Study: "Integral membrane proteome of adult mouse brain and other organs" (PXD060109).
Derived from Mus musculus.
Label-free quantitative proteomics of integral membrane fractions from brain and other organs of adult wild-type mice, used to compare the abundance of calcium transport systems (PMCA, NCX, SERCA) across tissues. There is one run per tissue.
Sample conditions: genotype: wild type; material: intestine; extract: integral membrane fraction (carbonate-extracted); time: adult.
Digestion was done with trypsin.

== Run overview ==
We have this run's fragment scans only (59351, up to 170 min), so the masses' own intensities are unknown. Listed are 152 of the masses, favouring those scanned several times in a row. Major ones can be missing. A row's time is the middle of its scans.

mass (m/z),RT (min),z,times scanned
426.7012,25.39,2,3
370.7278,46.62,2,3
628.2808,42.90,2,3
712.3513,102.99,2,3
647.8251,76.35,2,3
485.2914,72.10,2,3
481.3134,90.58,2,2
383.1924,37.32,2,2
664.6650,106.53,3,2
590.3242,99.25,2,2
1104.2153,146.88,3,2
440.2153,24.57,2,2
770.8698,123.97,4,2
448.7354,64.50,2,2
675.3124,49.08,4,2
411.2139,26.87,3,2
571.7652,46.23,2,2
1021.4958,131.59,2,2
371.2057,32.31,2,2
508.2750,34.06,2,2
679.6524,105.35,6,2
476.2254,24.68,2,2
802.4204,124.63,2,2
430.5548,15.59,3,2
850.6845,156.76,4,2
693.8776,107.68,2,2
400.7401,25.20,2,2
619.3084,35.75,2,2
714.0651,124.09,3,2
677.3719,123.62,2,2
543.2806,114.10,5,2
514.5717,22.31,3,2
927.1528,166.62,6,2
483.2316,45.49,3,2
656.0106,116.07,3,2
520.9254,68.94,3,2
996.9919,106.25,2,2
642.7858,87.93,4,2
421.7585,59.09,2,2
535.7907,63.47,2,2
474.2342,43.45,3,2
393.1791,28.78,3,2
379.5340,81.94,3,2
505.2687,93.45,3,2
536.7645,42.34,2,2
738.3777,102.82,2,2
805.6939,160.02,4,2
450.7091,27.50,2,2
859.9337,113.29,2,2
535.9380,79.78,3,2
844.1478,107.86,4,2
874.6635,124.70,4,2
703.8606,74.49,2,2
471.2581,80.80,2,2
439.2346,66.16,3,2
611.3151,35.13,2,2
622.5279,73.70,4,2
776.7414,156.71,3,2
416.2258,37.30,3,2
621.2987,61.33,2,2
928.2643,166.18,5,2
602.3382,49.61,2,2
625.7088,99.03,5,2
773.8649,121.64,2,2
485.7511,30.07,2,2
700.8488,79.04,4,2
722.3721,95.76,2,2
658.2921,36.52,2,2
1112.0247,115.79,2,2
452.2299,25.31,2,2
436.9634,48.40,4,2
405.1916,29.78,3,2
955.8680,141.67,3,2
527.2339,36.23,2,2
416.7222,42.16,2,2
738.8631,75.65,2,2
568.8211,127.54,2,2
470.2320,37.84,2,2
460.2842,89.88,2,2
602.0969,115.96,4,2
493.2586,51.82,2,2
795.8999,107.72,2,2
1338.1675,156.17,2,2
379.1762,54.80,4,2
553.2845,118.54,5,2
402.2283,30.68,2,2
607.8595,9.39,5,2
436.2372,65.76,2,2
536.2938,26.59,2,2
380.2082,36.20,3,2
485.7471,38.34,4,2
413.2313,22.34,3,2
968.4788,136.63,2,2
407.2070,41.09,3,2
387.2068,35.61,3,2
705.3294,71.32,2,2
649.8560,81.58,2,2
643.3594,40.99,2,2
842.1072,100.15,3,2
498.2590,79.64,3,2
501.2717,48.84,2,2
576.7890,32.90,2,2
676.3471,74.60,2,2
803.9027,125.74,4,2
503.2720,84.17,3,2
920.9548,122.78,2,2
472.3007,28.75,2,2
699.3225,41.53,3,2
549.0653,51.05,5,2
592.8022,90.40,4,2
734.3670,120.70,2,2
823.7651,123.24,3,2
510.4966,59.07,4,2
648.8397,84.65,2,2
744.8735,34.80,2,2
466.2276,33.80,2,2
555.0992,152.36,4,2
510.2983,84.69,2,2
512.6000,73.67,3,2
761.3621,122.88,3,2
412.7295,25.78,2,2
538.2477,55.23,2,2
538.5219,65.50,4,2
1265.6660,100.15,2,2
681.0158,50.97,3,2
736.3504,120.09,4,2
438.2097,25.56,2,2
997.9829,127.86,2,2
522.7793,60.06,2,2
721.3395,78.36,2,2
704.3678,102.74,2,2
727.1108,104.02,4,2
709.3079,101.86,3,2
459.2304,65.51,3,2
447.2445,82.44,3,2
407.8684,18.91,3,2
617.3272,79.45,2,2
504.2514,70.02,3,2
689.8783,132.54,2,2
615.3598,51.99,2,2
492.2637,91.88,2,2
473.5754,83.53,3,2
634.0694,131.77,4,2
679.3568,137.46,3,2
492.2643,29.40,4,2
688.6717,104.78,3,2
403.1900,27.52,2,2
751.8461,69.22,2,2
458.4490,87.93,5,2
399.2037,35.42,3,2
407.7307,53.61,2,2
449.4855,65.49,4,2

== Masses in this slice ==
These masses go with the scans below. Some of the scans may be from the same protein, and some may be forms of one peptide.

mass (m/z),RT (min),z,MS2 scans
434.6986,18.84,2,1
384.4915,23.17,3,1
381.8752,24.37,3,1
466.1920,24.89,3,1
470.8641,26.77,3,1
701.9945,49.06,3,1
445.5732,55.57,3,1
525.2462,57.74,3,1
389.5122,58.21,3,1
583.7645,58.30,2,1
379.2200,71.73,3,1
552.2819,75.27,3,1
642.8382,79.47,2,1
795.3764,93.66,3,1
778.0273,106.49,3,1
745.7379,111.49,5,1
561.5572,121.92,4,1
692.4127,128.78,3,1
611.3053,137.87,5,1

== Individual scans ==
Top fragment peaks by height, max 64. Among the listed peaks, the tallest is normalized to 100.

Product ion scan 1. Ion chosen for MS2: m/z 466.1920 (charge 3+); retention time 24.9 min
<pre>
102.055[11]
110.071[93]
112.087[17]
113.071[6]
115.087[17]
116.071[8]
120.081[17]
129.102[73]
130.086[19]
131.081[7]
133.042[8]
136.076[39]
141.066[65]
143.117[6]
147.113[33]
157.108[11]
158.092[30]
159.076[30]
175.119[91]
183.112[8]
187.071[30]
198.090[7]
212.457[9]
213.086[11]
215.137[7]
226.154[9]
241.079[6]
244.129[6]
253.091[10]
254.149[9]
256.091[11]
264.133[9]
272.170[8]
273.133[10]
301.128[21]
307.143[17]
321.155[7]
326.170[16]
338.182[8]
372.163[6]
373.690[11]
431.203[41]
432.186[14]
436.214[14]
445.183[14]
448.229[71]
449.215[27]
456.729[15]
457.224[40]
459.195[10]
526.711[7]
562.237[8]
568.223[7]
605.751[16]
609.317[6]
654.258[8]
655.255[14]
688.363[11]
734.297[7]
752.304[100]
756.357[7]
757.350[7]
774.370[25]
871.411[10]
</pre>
Annotated peaks: imm(H) 110.07, y1-18 129.10, y1-17 130.09, imm(C(cam)) 133.04, imm(Y) 136.08, y1 147.11, a2 159.08, b2 187.07, b3-18 256.09, y2 307.14, internal-AYH 372.16, y7^2 445.18, internal-SAYH 459.20, y8^2 526.71, y9^2 562.24, y4 568.22, y10^2 605.75, y11-18^2 654.26, y5 655.26, y6-18 734.30, y6 752.30
Suggested sequence: ADSAYHPSC(+57.02)TC(+57.02)K
Assignment confidence: 99%

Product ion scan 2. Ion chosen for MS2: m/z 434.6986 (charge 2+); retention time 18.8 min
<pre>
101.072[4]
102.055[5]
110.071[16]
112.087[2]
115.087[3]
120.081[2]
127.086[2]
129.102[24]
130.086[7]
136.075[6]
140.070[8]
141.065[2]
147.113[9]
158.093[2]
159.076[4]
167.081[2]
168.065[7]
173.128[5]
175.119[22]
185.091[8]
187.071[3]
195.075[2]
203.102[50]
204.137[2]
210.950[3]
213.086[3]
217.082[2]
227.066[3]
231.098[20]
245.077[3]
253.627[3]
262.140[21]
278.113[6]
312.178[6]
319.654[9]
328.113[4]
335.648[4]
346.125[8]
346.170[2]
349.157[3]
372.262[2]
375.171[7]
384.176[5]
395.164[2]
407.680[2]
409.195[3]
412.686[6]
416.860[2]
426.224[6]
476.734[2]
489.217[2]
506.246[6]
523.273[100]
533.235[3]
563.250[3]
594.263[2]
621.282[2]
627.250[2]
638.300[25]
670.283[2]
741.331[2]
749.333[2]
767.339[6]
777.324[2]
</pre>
Annotated peaks: imm(E) 102.06, imm(H) 110.07, imm(R-17) 112.09, y1-17 158.09, y1 175.12, a2 203.10, b2-18 213.09, internal-ED-28 217.08, internal-ED-18 227.07, b2 231.10, internal-ED 245.08, y4-17^2 253.63, y4^2 262.14, y2 312.18, y5^2 319.65, b3-18 328.11, b3 346.13, y6-18^2 375.17, y6^2 384.18, y3-17 409.20, y3 426.22, y4-17 506.25, y4 523.27, y5 638.30, y6-18 749.33, y6 767.34
Suggested sequence: TEDPNHR
Assignment confidence: 99%

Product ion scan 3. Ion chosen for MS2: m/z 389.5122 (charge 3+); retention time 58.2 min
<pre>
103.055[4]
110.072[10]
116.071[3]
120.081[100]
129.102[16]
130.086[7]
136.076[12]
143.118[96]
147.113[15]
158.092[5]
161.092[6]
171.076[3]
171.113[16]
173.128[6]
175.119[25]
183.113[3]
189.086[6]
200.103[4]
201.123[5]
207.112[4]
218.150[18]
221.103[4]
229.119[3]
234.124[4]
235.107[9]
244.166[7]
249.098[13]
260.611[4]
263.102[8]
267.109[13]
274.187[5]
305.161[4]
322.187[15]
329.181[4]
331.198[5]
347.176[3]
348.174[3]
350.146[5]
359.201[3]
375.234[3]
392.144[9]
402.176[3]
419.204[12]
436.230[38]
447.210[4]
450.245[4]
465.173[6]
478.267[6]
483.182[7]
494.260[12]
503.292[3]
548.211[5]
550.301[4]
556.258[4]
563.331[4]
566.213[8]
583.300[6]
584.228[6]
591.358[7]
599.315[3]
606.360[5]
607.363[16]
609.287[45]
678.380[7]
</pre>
Annotated peaks: imm(H) 110.07, imm(F) 120.08, y1-17 158.09, y1 175.12, b2-18 249.10, b2 267.11, y2-17 305.16, y2 322.19, b3-18 350.15, y3-17 419.20, y3 436.23, b4-18 465.17, b4 483.18, y4 583.30, b5 584.23
Suggested sequence: EHTDTFNFR
Assignment confidence: 99%

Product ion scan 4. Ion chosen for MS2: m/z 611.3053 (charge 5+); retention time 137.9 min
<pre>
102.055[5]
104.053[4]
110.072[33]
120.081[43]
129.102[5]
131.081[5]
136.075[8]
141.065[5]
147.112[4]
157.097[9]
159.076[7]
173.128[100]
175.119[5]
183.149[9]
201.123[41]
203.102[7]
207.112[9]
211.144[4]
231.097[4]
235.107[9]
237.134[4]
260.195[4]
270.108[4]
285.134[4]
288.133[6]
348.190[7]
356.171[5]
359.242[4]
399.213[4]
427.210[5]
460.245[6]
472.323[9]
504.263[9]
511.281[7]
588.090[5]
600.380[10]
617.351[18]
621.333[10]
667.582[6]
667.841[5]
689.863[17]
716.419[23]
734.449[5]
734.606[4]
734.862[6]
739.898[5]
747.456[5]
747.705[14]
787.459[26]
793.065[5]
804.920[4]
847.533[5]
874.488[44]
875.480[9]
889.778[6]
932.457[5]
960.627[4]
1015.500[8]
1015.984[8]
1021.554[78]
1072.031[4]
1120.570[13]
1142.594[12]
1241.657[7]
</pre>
Annotated peaks: imm(E) 102.06, imm(M) 104.05, imm(H) 110.07, imm(F) 120.08, a2 129.10, imm(Y) 136.08, b2 157.10, y1 175.12, internal-AFH 356.17, y3 359.24, internal-AAFH 427.21, y11^3 460.25, y4 472.32, y5 600.38, y10^2 621.33, y11^2 689.86, y6 747.46, y19^3 793.07, y13^2 804.92, y23^3 932.46, y16^2 1015.50, y17^2 1072.03, y18^2 1120.57, y9 1142.59, y10 1241.66
Suggested sequence: VGTEAAFHPIEEYMVHVEEHFQLLAR
Assignment confidence: 99%
Apparently also in the isolation window: SIFSAVLDELK/2 at m/z 611.34, with y1 147.11, b2 201.12, y2 260.20, b3 348.19, y4 504.26, y5 617.35, y6 716.42, y7 787.46, y8 874.49, y9 1021.55

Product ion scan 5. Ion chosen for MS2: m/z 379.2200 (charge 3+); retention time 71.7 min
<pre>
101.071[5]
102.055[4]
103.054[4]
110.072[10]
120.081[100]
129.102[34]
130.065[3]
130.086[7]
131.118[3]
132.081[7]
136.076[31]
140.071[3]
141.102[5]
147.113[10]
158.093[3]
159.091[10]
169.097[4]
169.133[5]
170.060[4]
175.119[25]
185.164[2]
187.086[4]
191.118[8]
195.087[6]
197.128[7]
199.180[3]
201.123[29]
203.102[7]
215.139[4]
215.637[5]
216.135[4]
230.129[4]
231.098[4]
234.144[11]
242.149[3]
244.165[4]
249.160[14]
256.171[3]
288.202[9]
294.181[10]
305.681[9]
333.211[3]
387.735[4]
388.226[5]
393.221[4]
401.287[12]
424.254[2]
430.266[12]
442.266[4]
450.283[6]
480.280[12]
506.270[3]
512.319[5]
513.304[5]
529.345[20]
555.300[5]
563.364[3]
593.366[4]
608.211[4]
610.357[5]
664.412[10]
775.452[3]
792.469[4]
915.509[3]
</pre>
Annotated peaks: imm(Q) 101.07, imm(E) 102.06, imm(F) 120.08, y1-17 158.09, y1 175.12, a2 203.10, b2 231.10, y6-18^2 387.74, y6-17^2 388.23, y3 450.28, y4 563.36, y5 664.41, y6-17 775.45, y6 792.47
Suggested sequence: TEIQTIFKR
Assignment confidence: 99%

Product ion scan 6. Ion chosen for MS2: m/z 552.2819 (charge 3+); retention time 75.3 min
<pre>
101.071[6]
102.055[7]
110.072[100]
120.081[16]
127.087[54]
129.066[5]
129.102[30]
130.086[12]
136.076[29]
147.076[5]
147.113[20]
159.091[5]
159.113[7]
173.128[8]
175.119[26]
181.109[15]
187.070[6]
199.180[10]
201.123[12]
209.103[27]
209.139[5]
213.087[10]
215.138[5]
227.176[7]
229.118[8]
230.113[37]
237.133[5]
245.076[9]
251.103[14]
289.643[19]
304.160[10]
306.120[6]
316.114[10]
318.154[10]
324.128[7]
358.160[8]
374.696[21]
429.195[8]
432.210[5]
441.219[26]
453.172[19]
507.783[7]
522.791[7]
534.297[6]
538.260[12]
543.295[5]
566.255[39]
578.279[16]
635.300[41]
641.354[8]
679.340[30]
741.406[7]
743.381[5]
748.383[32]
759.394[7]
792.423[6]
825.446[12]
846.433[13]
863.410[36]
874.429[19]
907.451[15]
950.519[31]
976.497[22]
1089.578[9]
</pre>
Annotated peaks: imm(E) 102.06, imm(H) 110.07, y1 175.12, a2 181.11, internal-AD 187.07, internal-IL-28 199.18, internal-LD-28 201.12, b2 209.10, internal-IL 227.18, internal-LD 229.12, internal-DE 245.08, y4^2 289.64, y2 304.16, b3-18 306.12, internal-ADE 316.11, y5^2 318.15, b3 324.13, internal-DEI 358.16, y6^2 374.70, internal-ADEI 429.20, y7^2 432.21, y3 441.22, b4 453.17, a5 538.26, b5 566.26, y4 578.28, y5 635.30, b6 679.34, y6 748.38, y13^2 759.39, b7 792.42, y7 863.41, b8 907.45, y8 976.50, y9 1089.58
Suggested sequence: HADEILLDLGHHER
Assignment confidence: 99%

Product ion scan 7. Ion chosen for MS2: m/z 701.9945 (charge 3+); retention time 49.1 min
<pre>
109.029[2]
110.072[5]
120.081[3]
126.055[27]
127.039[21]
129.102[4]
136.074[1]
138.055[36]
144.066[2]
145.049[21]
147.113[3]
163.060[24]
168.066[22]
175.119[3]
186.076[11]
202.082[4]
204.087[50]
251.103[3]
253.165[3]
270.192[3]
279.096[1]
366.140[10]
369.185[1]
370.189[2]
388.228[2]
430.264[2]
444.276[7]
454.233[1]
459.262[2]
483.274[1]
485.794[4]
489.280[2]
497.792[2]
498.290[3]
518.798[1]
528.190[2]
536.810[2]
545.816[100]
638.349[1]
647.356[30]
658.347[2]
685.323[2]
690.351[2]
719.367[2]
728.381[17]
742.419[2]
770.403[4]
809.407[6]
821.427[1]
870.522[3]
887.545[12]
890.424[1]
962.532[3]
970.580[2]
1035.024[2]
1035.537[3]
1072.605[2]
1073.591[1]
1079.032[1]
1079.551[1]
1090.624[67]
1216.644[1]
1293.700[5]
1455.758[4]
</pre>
Annotated peaks: -
Suggested sequence: unidentified

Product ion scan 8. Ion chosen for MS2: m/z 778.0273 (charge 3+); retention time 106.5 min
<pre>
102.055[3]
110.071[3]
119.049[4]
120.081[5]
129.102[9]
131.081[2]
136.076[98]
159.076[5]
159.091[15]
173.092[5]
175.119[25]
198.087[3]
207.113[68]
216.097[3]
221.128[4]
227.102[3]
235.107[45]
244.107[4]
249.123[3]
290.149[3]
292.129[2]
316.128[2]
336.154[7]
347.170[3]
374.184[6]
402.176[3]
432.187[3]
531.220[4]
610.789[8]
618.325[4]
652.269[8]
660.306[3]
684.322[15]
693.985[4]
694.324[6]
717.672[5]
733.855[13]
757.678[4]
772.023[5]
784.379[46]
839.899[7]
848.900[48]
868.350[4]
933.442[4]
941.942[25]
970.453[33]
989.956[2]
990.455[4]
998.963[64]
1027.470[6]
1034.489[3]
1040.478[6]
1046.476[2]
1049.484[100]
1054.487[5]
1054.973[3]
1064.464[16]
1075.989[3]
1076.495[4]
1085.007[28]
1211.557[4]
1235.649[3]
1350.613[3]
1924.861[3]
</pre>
Annotated peaks: imm(E) 102.06, imm(F) 120.08, internal-TG-28 131.08, imm(Y) 136.08, internal-TG 159.08, imm(W) 159.09, internal-AT 173.09, y1 175.12, internal-TGG-18 198.09, a2 207.11, internal-TGG 216.10, b2 235.11, internal-GW 244.11, y2 290.15, internal-WE 316.13, b3 336.15, internal-TGGW 402.18, b5-18 432.19, y10^2 610.79, y5 652.27, y11^2 684.32, y12^2 733.86, precursor-18^3 772.02, y13^2 784.38, y14-18^2 839.90, y14^2 848.90, y7 868.35, y15^2 941.94, y16^2 970.45, y17-18^2 989.96, y17-17^2 990.46, y17^2 998.96, y18-18^2 1040.48, y18^2 1049.48, y9 1064.46, y19-18^2 1075.99, y19-17^2 1076.50, y19^2 1085.01, y11-17 1350.61, b17-17 1924.86
Suggested sequence: YATGGWETVFRPVSETC(+57.02)TDR
Assignment confidence: 99%

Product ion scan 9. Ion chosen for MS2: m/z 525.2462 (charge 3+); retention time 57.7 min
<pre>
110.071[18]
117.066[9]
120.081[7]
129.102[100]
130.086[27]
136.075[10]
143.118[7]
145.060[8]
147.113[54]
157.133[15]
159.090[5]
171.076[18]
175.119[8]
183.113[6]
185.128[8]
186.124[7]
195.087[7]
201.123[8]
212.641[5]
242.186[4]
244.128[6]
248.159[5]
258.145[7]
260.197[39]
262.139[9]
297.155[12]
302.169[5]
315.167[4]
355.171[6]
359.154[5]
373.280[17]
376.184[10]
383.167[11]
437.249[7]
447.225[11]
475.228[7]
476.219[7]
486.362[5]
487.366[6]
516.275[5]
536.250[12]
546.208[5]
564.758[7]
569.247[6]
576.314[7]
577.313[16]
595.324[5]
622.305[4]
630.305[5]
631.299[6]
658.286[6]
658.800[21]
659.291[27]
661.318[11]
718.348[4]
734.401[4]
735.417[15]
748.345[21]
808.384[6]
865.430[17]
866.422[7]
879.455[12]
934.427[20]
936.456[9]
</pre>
Annotated peaks: imm(H) 110.07, a2 117.07, y1-18 129.10, y1-17 130.09, b2 145.06, y1 147.11, imm(W) 159.09, y2-18 244.13, b3 258.15, y2 262.14, internal-LST 302.17, y3-17 359.15, y3 376.18, internal-STGH 383.17, y9^2 536.25, y10^2 564.76, b7-18 622.31, y12^2 658.80, y6 661.32, y7 748.35, b8-18 808.38, y8 934.43
Suggested sequence: SGLSTGHWSGEVNDK
Assignment confidence: 99%

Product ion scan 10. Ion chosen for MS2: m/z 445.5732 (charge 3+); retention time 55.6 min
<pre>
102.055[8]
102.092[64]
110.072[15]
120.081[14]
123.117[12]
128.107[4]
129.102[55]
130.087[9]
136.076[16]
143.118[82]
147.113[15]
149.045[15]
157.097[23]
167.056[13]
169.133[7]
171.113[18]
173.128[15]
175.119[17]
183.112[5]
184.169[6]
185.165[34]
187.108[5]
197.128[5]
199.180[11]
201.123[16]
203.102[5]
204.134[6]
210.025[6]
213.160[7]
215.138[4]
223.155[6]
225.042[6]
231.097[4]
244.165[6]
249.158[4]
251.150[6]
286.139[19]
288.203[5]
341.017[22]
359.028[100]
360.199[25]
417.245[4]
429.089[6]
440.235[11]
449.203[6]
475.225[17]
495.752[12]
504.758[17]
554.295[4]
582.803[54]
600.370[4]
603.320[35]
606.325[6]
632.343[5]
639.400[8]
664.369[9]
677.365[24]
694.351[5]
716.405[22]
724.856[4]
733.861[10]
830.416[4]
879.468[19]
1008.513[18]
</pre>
Annotated peaks: imm(E) 102.06, imm(Y) 136.08, a2 143.12, b2 171.11, y1 175.12, internal-GVE 286.14, y3 360.20, y7^2 440.24, internal-GVEY 449.20, y4 475.23, y8-18^2 495.75, y8^2 504.76, y9^2 554.30, y10^2 582.80, y5 603.32, y11^2 632.34, y6 716.41, y7 879.47, y8 1008.51
Suggested sequence: AVGVEYIKDGQR
Assignment confidence: 99%

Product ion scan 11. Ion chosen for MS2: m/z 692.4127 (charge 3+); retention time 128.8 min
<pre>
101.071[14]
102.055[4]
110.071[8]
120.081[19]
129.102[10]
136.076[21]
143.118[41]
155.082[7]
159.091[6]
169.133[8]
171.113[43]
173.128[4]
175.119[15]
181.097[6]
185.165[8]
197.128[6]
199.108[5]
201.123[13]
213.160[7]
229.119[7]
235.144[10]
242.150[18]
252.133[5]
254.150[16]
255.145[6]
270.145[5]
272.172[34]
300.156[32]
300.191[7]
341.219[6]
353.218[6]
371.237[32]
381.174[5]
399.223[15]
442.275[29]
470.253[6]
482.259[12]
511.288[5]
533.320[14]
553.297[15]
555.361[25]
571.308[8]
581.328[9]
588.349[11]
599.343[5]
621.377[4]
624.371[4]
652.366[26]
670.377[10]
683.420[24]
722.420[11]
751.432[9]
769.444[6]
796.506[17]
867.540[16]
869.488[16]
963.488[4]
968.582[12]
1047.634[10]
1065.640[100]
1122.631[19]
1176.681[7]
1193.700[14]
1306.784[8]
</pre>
Annotated peaks: imm(Q) 101.07, imm(E) 102.06, a2 143.12, internal-VP-28 169.13, b2 171.11, internal-TV-28 173.13, y1 175.12, internal-PT-18 181.10, internal-VI-28 185.17, internal-VP 197.13, internal-PT 199.11, internal-TV 201.12, internal-VI 213.16, internal-VE 229.12, internal-IQ 242.15, internal-PTA-18 252.13, y2-17 255.15, internal-PTA 270.15, y2 272.17, b3 300.16, internal-TVV 300.19, internal-VIQ 341.22, y3 371.24, b4 399.22, y4 442.28, internal-PTALQ 511.29, y10^2 533.32, b6-18 553.30, y5 555.36, b6 571.31, y11-18^2 588.35, internal-PTALQL 624.37, b7-18 652.37, b7 670.38, y6 683.42, b8-18 751.43, b8 769.44, y7 796.51, y8 867.54, y9 968.58, y10-18 1047.63, y10 1065.64, y11-17 1176.68, y11 1193.70, y12 1306.78
Suggested sequence: AVEVATVVIQPTALQLAVPR
Assignment confidence: 99%

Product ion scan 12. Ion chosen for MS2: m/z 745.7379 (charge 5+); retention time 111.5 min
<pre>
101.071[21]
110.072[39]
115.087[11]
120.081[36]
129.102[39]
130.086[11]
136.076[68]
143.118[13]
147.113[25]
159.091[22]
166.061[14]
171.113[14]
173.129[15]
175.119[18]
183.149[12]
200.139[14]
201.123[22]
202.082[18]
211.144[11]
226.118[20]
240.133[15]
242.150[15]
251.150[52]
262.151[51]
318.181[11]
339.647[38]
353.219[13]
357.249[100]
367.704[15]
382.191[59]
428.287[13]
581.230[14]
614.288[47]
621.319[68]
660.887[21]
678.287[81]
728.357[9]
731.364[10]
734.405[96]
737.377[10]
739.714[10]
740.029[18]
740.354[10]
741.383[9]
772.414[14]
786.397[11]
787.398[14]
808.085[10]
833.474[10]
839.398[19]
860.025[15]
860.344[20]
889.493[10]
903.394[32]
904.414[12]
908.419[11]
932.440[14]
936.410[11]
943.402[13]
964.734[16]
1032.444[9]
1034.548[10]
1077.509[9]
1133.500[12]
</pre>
Annotated peaks: imm(Q) 101.07, imm(H) 110.07, imm(Y) 136.08, imm(W) 159.09, y1 175.12, internal-SN 202.08, internal-PQ 226.12, internal-PAA 240.13, b2 251.15, y2 262.15, y6^2 339.65, internal-PAAL 353.22, b7^2 367.70, b3 382.19, y5 581.23, y6-64 614.29, b6 621.32, y6 678.29, b7 734.41, b8 833.47, y8-64 839.40, y20^3 860.03, y8 903.39, y23^3 964.73, y9 1032.44, b10 1034.55, y10 1133.50
Suggested sequence: IHMPAALVSNLC(+57.02)DDKYNWYYHTEPQPGM(+15.99)DSR
Assignment confidence: 90%

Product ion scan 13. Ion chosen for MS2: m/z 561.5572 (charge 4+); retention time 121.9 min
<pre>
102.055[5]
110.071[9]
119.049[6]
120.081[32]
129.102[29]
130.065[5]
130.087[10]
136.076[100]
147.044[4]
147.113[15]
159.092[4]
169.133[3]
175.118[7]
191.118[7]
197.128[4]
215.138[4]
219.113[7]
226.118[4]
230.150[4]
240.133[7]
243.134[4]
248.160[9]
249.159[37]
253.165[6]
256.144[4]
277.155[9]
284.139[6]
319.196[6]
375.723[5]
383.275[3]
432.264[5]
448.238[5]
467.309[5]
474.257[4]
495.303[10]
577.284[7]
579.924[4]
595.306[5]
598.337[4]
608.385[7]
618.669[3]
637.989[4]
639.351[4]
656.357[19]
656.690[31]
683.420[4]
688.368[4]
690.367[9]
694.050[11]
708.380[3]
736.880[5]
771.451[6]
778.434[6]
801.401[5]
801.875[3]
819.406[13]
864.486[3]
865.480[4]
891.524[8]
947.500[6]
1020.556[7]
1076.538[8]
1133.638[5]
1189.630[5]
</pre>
Annotated peaks: imm(E) 102.06, y1-18 129.10, y1-17 130.09, imm(Y) 136.08, y1 147.11, imm(W) 159.09, internal-LE-28 215.14, internal-PQ 226.12, y2-18 230.15, internal-LE 243.13, y2 248.16, a2 249.16, internal-PW-28 256.14, b2 277.16, internal-PW 284.14, y3 319.20, internal-LIR 383.28, y4 448.24, y8^2 474.26, internal-IRPQ 495.30, y5 577.28, y15^3 618.67, y16^3 656.36, y16^3+i 656.69, y11^2 688.37, y6 690.37, y17^3 694.05, y12^2 736.88, b6 771.45, y7-18 801.40, y7 819.41, y8 947.50, y9 1076.54, y10 1189.63
Suggested sequence: YLIRPQPWLEKEIEEATK
Assignment confidence: 99%

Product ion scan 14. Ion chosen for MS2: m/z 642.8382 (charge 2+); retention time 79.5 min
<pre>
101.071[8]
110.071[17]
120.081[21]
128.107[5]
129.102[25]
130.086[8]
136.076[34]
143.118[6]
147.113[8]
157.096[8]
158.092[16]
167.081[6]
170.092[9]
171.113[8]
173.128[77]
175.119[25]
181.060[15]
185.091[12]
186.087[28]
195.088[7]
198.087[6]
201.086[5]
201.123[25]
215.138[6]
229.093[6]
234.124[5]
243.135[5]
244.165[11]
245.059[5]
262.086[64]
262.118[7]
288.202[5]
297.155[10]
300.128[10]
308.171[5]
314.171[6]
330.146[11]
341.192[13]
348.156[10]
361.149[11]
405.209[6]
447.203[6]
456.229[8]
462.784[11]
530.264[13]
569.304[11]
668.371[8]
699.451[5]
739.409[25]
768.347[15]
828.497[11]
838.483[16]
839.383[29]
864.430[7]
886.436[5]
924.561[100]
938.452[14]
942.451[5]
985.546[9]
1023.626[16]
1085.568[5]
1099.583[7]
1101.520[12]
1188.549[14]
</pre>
Annotated peaks: imm(H) 110.07, imm(F) 120.08, y1-18 129.10, y1-17 130.09, y1 147.11, a2 158.09, b2 186.09, b3 300.13, y3 341.19, b4 447.20, y5 569.30, y6 668.37, y7 739.41, y8 838.48, y9 985.55, y10 1099.58
Suggested sequence: NANFVAVLDHGK
Assignment confidence: 99%

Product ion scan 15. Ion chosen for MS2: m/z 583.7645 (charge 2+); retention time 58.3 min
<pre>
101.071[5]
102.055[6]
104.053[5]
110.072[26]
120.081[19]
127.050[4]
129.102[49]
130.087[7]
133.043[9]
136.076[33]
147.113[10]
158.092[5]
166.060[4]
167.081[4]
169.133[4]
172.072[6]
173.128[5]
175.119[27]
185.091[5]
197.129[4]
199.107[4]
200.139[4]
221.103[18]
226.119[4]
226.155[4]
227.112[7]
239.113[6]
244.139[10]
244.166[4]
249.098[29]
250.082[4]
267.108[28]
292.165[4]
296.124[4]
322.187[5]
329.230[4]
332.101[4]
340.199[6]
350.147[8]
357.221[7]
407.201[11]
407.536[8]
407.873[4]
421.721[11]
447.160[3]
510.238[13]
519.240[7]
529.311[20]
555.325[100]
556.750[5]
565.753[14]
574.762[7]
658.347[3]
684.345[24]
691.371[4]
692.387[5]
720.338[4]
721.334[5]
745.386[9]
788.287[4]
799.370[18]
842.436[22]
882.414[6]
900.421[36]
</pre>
The same neutral mass as scan 3, in a different charge state and at about the same time. Shared peaks include scan 3's b2, y1 and y2.
Annotated peaks: a1 102.06, imm(H) 110.07, imm(F) 120.08, y1-17 158.09, y1 175.12, a2 239.11, b2-18 249.10, b2 267.11, y2 322.19, b3-18 350.15, y8-18^2 510.24, y8^2 519.24, precursor-18^2 574.76, y5 684.35, y6 799.37, y7-18 882.41, y7 900.42
Suggested sequence: EHTDTFNFR
Assignment confidence: 99%

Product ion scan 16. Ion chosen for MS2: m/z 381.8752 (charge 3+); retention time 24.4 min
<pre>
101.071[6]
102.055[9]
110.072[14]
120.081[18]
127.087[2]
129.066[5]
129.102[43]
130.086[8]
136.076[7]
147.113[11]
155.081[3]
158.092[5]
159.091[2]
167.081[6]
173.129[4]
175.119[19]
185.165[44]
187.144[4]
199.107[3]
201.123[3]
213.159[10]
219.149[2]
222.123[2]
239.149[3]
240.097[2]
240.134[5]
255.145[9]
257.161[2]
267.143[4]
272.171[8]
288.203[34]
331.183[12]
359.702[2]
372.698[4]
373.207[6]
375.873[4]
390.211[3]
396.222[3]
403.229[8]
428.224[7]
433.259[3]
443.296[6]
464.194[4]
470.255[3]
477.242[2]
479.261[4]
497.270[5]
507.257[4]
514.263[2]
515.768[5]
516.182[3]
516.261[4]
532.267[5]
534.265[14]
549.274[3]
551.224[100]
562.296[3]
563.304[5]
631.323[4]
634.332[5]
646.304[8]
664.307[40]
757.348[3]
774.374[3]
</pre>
Annotated peaks: imm(Q) 101.07, imm(E) 102.06, y1-17 158.09, y1 175.12, y2 288.20, precursor-18^3 375.87, y3 403.23, y8-17^2 507.26, y4-18 514.26, y8^2 515.77, y4 532.27, y6-17 757.35, y6 774.37
Suggested sequence: LKQQNEDLR
Assignment confidence: 99%

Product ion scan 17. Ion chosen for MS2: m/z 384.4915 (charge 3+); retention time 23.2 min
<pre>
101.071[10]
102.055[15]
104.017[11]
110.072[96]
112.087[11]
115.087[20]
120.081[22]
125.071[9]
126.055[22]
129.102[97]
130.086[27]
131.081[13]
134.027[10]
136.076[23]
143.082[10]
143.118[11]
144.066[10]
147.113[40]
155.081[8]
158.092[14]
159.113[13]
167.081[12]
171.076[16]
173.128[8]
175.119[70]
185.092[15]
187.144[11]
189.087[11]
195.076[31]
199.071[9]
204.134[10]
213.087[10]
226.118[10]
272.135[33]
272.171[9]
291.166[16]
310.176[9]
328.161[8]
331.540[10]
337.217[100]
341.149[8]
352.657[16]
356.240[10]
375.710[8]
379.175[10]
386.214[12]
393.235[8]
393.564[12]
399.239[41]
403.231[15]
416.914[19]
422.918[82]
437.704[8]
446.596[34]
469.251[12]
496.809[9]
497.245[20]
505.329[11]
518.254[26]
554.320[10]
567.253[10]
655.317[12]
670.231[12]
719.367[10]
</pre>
Annotated peaks: -
Suggested sequence: no peptide assigned

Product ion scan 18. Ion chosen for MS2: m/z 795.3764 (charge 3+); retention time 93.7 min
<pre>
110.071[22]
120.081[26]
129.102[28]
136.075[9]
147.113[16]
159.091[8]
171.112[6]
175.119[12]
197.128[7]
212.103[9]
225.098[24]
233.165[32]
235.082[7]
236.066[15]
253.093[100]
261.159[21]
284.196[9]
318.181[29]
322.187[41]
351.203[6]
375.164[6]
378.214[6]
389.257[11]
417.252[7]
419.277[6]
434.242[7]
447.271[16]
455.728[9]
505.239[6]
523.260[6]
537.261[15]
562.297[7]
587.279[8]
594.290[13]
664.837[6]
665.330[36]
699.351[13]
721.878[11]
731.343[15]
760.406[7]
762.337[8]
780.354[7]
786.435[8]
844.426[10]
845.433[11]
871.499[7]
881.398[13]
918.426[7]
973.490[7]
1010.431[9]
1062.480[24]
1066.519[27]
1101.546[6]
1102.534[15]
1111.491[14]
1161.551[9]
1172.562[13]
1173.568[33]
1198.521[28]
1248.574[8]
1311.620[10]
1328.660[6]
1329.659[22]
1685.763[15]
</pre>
Annotated peaks: imm(H) 110.07, imm(F) 120.08, imm(Y) 136.08, y1 175.12, internal-PV 197.13, internal-PN 212.10, a2 225.10, b2-18 235.08, b2 253.09, y2 322.19, internal-PNY 375.16, internal-HPVI 447.27, b8^2 455.73, b9^2 537.26, b5 562.30, y5 665.33, b6 699.35, y6-18 762.34, y6 780.35, y7 881.40, y8 1010.43, y18^2 1066.52, y9 1111.49, y10 1198.52, y11 1311.62, y14 1685.76
Suggested sequence: DHPVIHPNYLSTETDVEDFR
Assignment confidence: 99%

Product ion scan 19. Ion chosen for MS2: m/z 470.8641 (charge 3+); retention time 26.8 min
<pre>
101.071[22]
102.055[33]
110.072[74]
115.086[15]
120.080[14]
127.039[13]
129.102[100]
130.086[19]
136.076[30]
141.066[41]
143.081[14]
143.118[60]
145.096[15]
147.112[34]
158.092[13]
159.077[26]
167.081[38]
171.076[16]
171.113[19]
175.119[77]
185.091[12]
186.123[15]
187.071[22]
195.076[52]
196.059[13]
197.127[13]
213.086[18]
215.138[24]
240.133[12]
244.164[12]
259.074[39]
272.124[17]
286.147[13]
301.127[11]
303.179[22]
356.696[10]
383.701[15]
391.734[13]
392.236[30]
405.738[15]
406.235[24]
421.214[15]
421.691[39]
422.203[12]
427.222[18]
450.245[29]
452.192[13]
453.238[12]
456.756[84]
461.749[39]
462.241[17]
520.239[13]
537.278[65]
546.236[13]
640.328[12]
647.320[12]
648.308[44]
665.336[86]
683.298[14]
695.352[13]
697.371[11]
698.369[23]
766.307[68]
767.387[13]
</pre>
Annotated peaks: imm(H) 110.07, y1-18 129.10, y1-17 130.09, imm(Y) 136.08, y1 147.11, a2 159.08, b2 187.07, y3 422.20, y7^2 452.19
Suggested sequence: ADSAYHPSC(+57.02)TC(+71.04)K
Assignment confidence: 40%

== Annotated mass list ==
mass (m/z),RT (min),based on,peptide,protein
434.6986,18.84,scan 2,TEDPNHR,Chdh
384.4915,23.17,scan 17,no label,-
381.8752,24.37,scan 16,LKQQNEDLR,Fut8
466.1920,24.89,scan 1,ADSAYHPSC(+57.02)TC(+57.02)K,Chdh
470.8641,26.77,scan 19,ADSAYHPSC(+57.02)TC(+71.04)K (only a guess),"Chdh, if the peptide is right"
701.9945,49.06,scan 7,no label,-
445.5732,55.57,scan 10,AVGVEYIKDGQR,Chdh
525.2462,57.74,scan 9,SGLSTGHWSGEVNDK,Fut8
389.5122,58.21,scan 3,EHTDTFNFR,Ptgfrn
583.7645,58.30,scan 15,EHTDTFNFR,Ptgfrn
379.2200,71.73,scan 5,TEIQTIFKR,Arfgap2
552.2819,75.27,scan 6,HADEILLDLGHHER,Fut8
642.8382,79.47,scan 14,NANFVAVLDHGK,Abcb10
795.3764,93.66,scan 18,DHPVIHPNYLSTETDVEDFR,Chdh
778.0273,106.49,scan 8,YATGGWETVFRPVSETC(+57.02)TDR,Fut8
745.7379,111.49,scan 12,IHMPAALVSNLC(+57.02)DDKYNWYYHTEPQPGM(+15.99)DSR,Chdh
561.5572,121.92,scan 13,YLIRPQPWLEKEIEEATK,Fut8
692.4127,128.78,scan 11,AVEVATVVIQPTALQLAVPR,Ptgfrn
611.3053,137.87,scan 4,VGTEAAFHPIEEYMVHVEEHFQLLAR,Fut8

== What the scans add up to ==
- Scans 1, 2, 10, 12 and 18: 5 peptides of Choline dehydrogenase, mitochondrial (Chdh, Q8BJ64). These scans cover residues 62-68, 90-120, 274-285, 446-465 and 508-519 of its 596 residues. Scan 19 may belong here too.
- Scans 3, 11 and 15: 2 peptides of Prostaglandin F2 receptor negative regulator (Ptgfrn, Q9WV91). These scans cover residues 266-285 and 493-501 of its 879 residues.
- Scans 4, 6, 8, 9, 13 and 16: 6 peptides of Alpha-(1,6)-fucosyltransferase (Fut8, Q9WTS2). These scans cover residues 53-61, 148-161, 250-284, 334-351 and 370-395 of its 575 residues.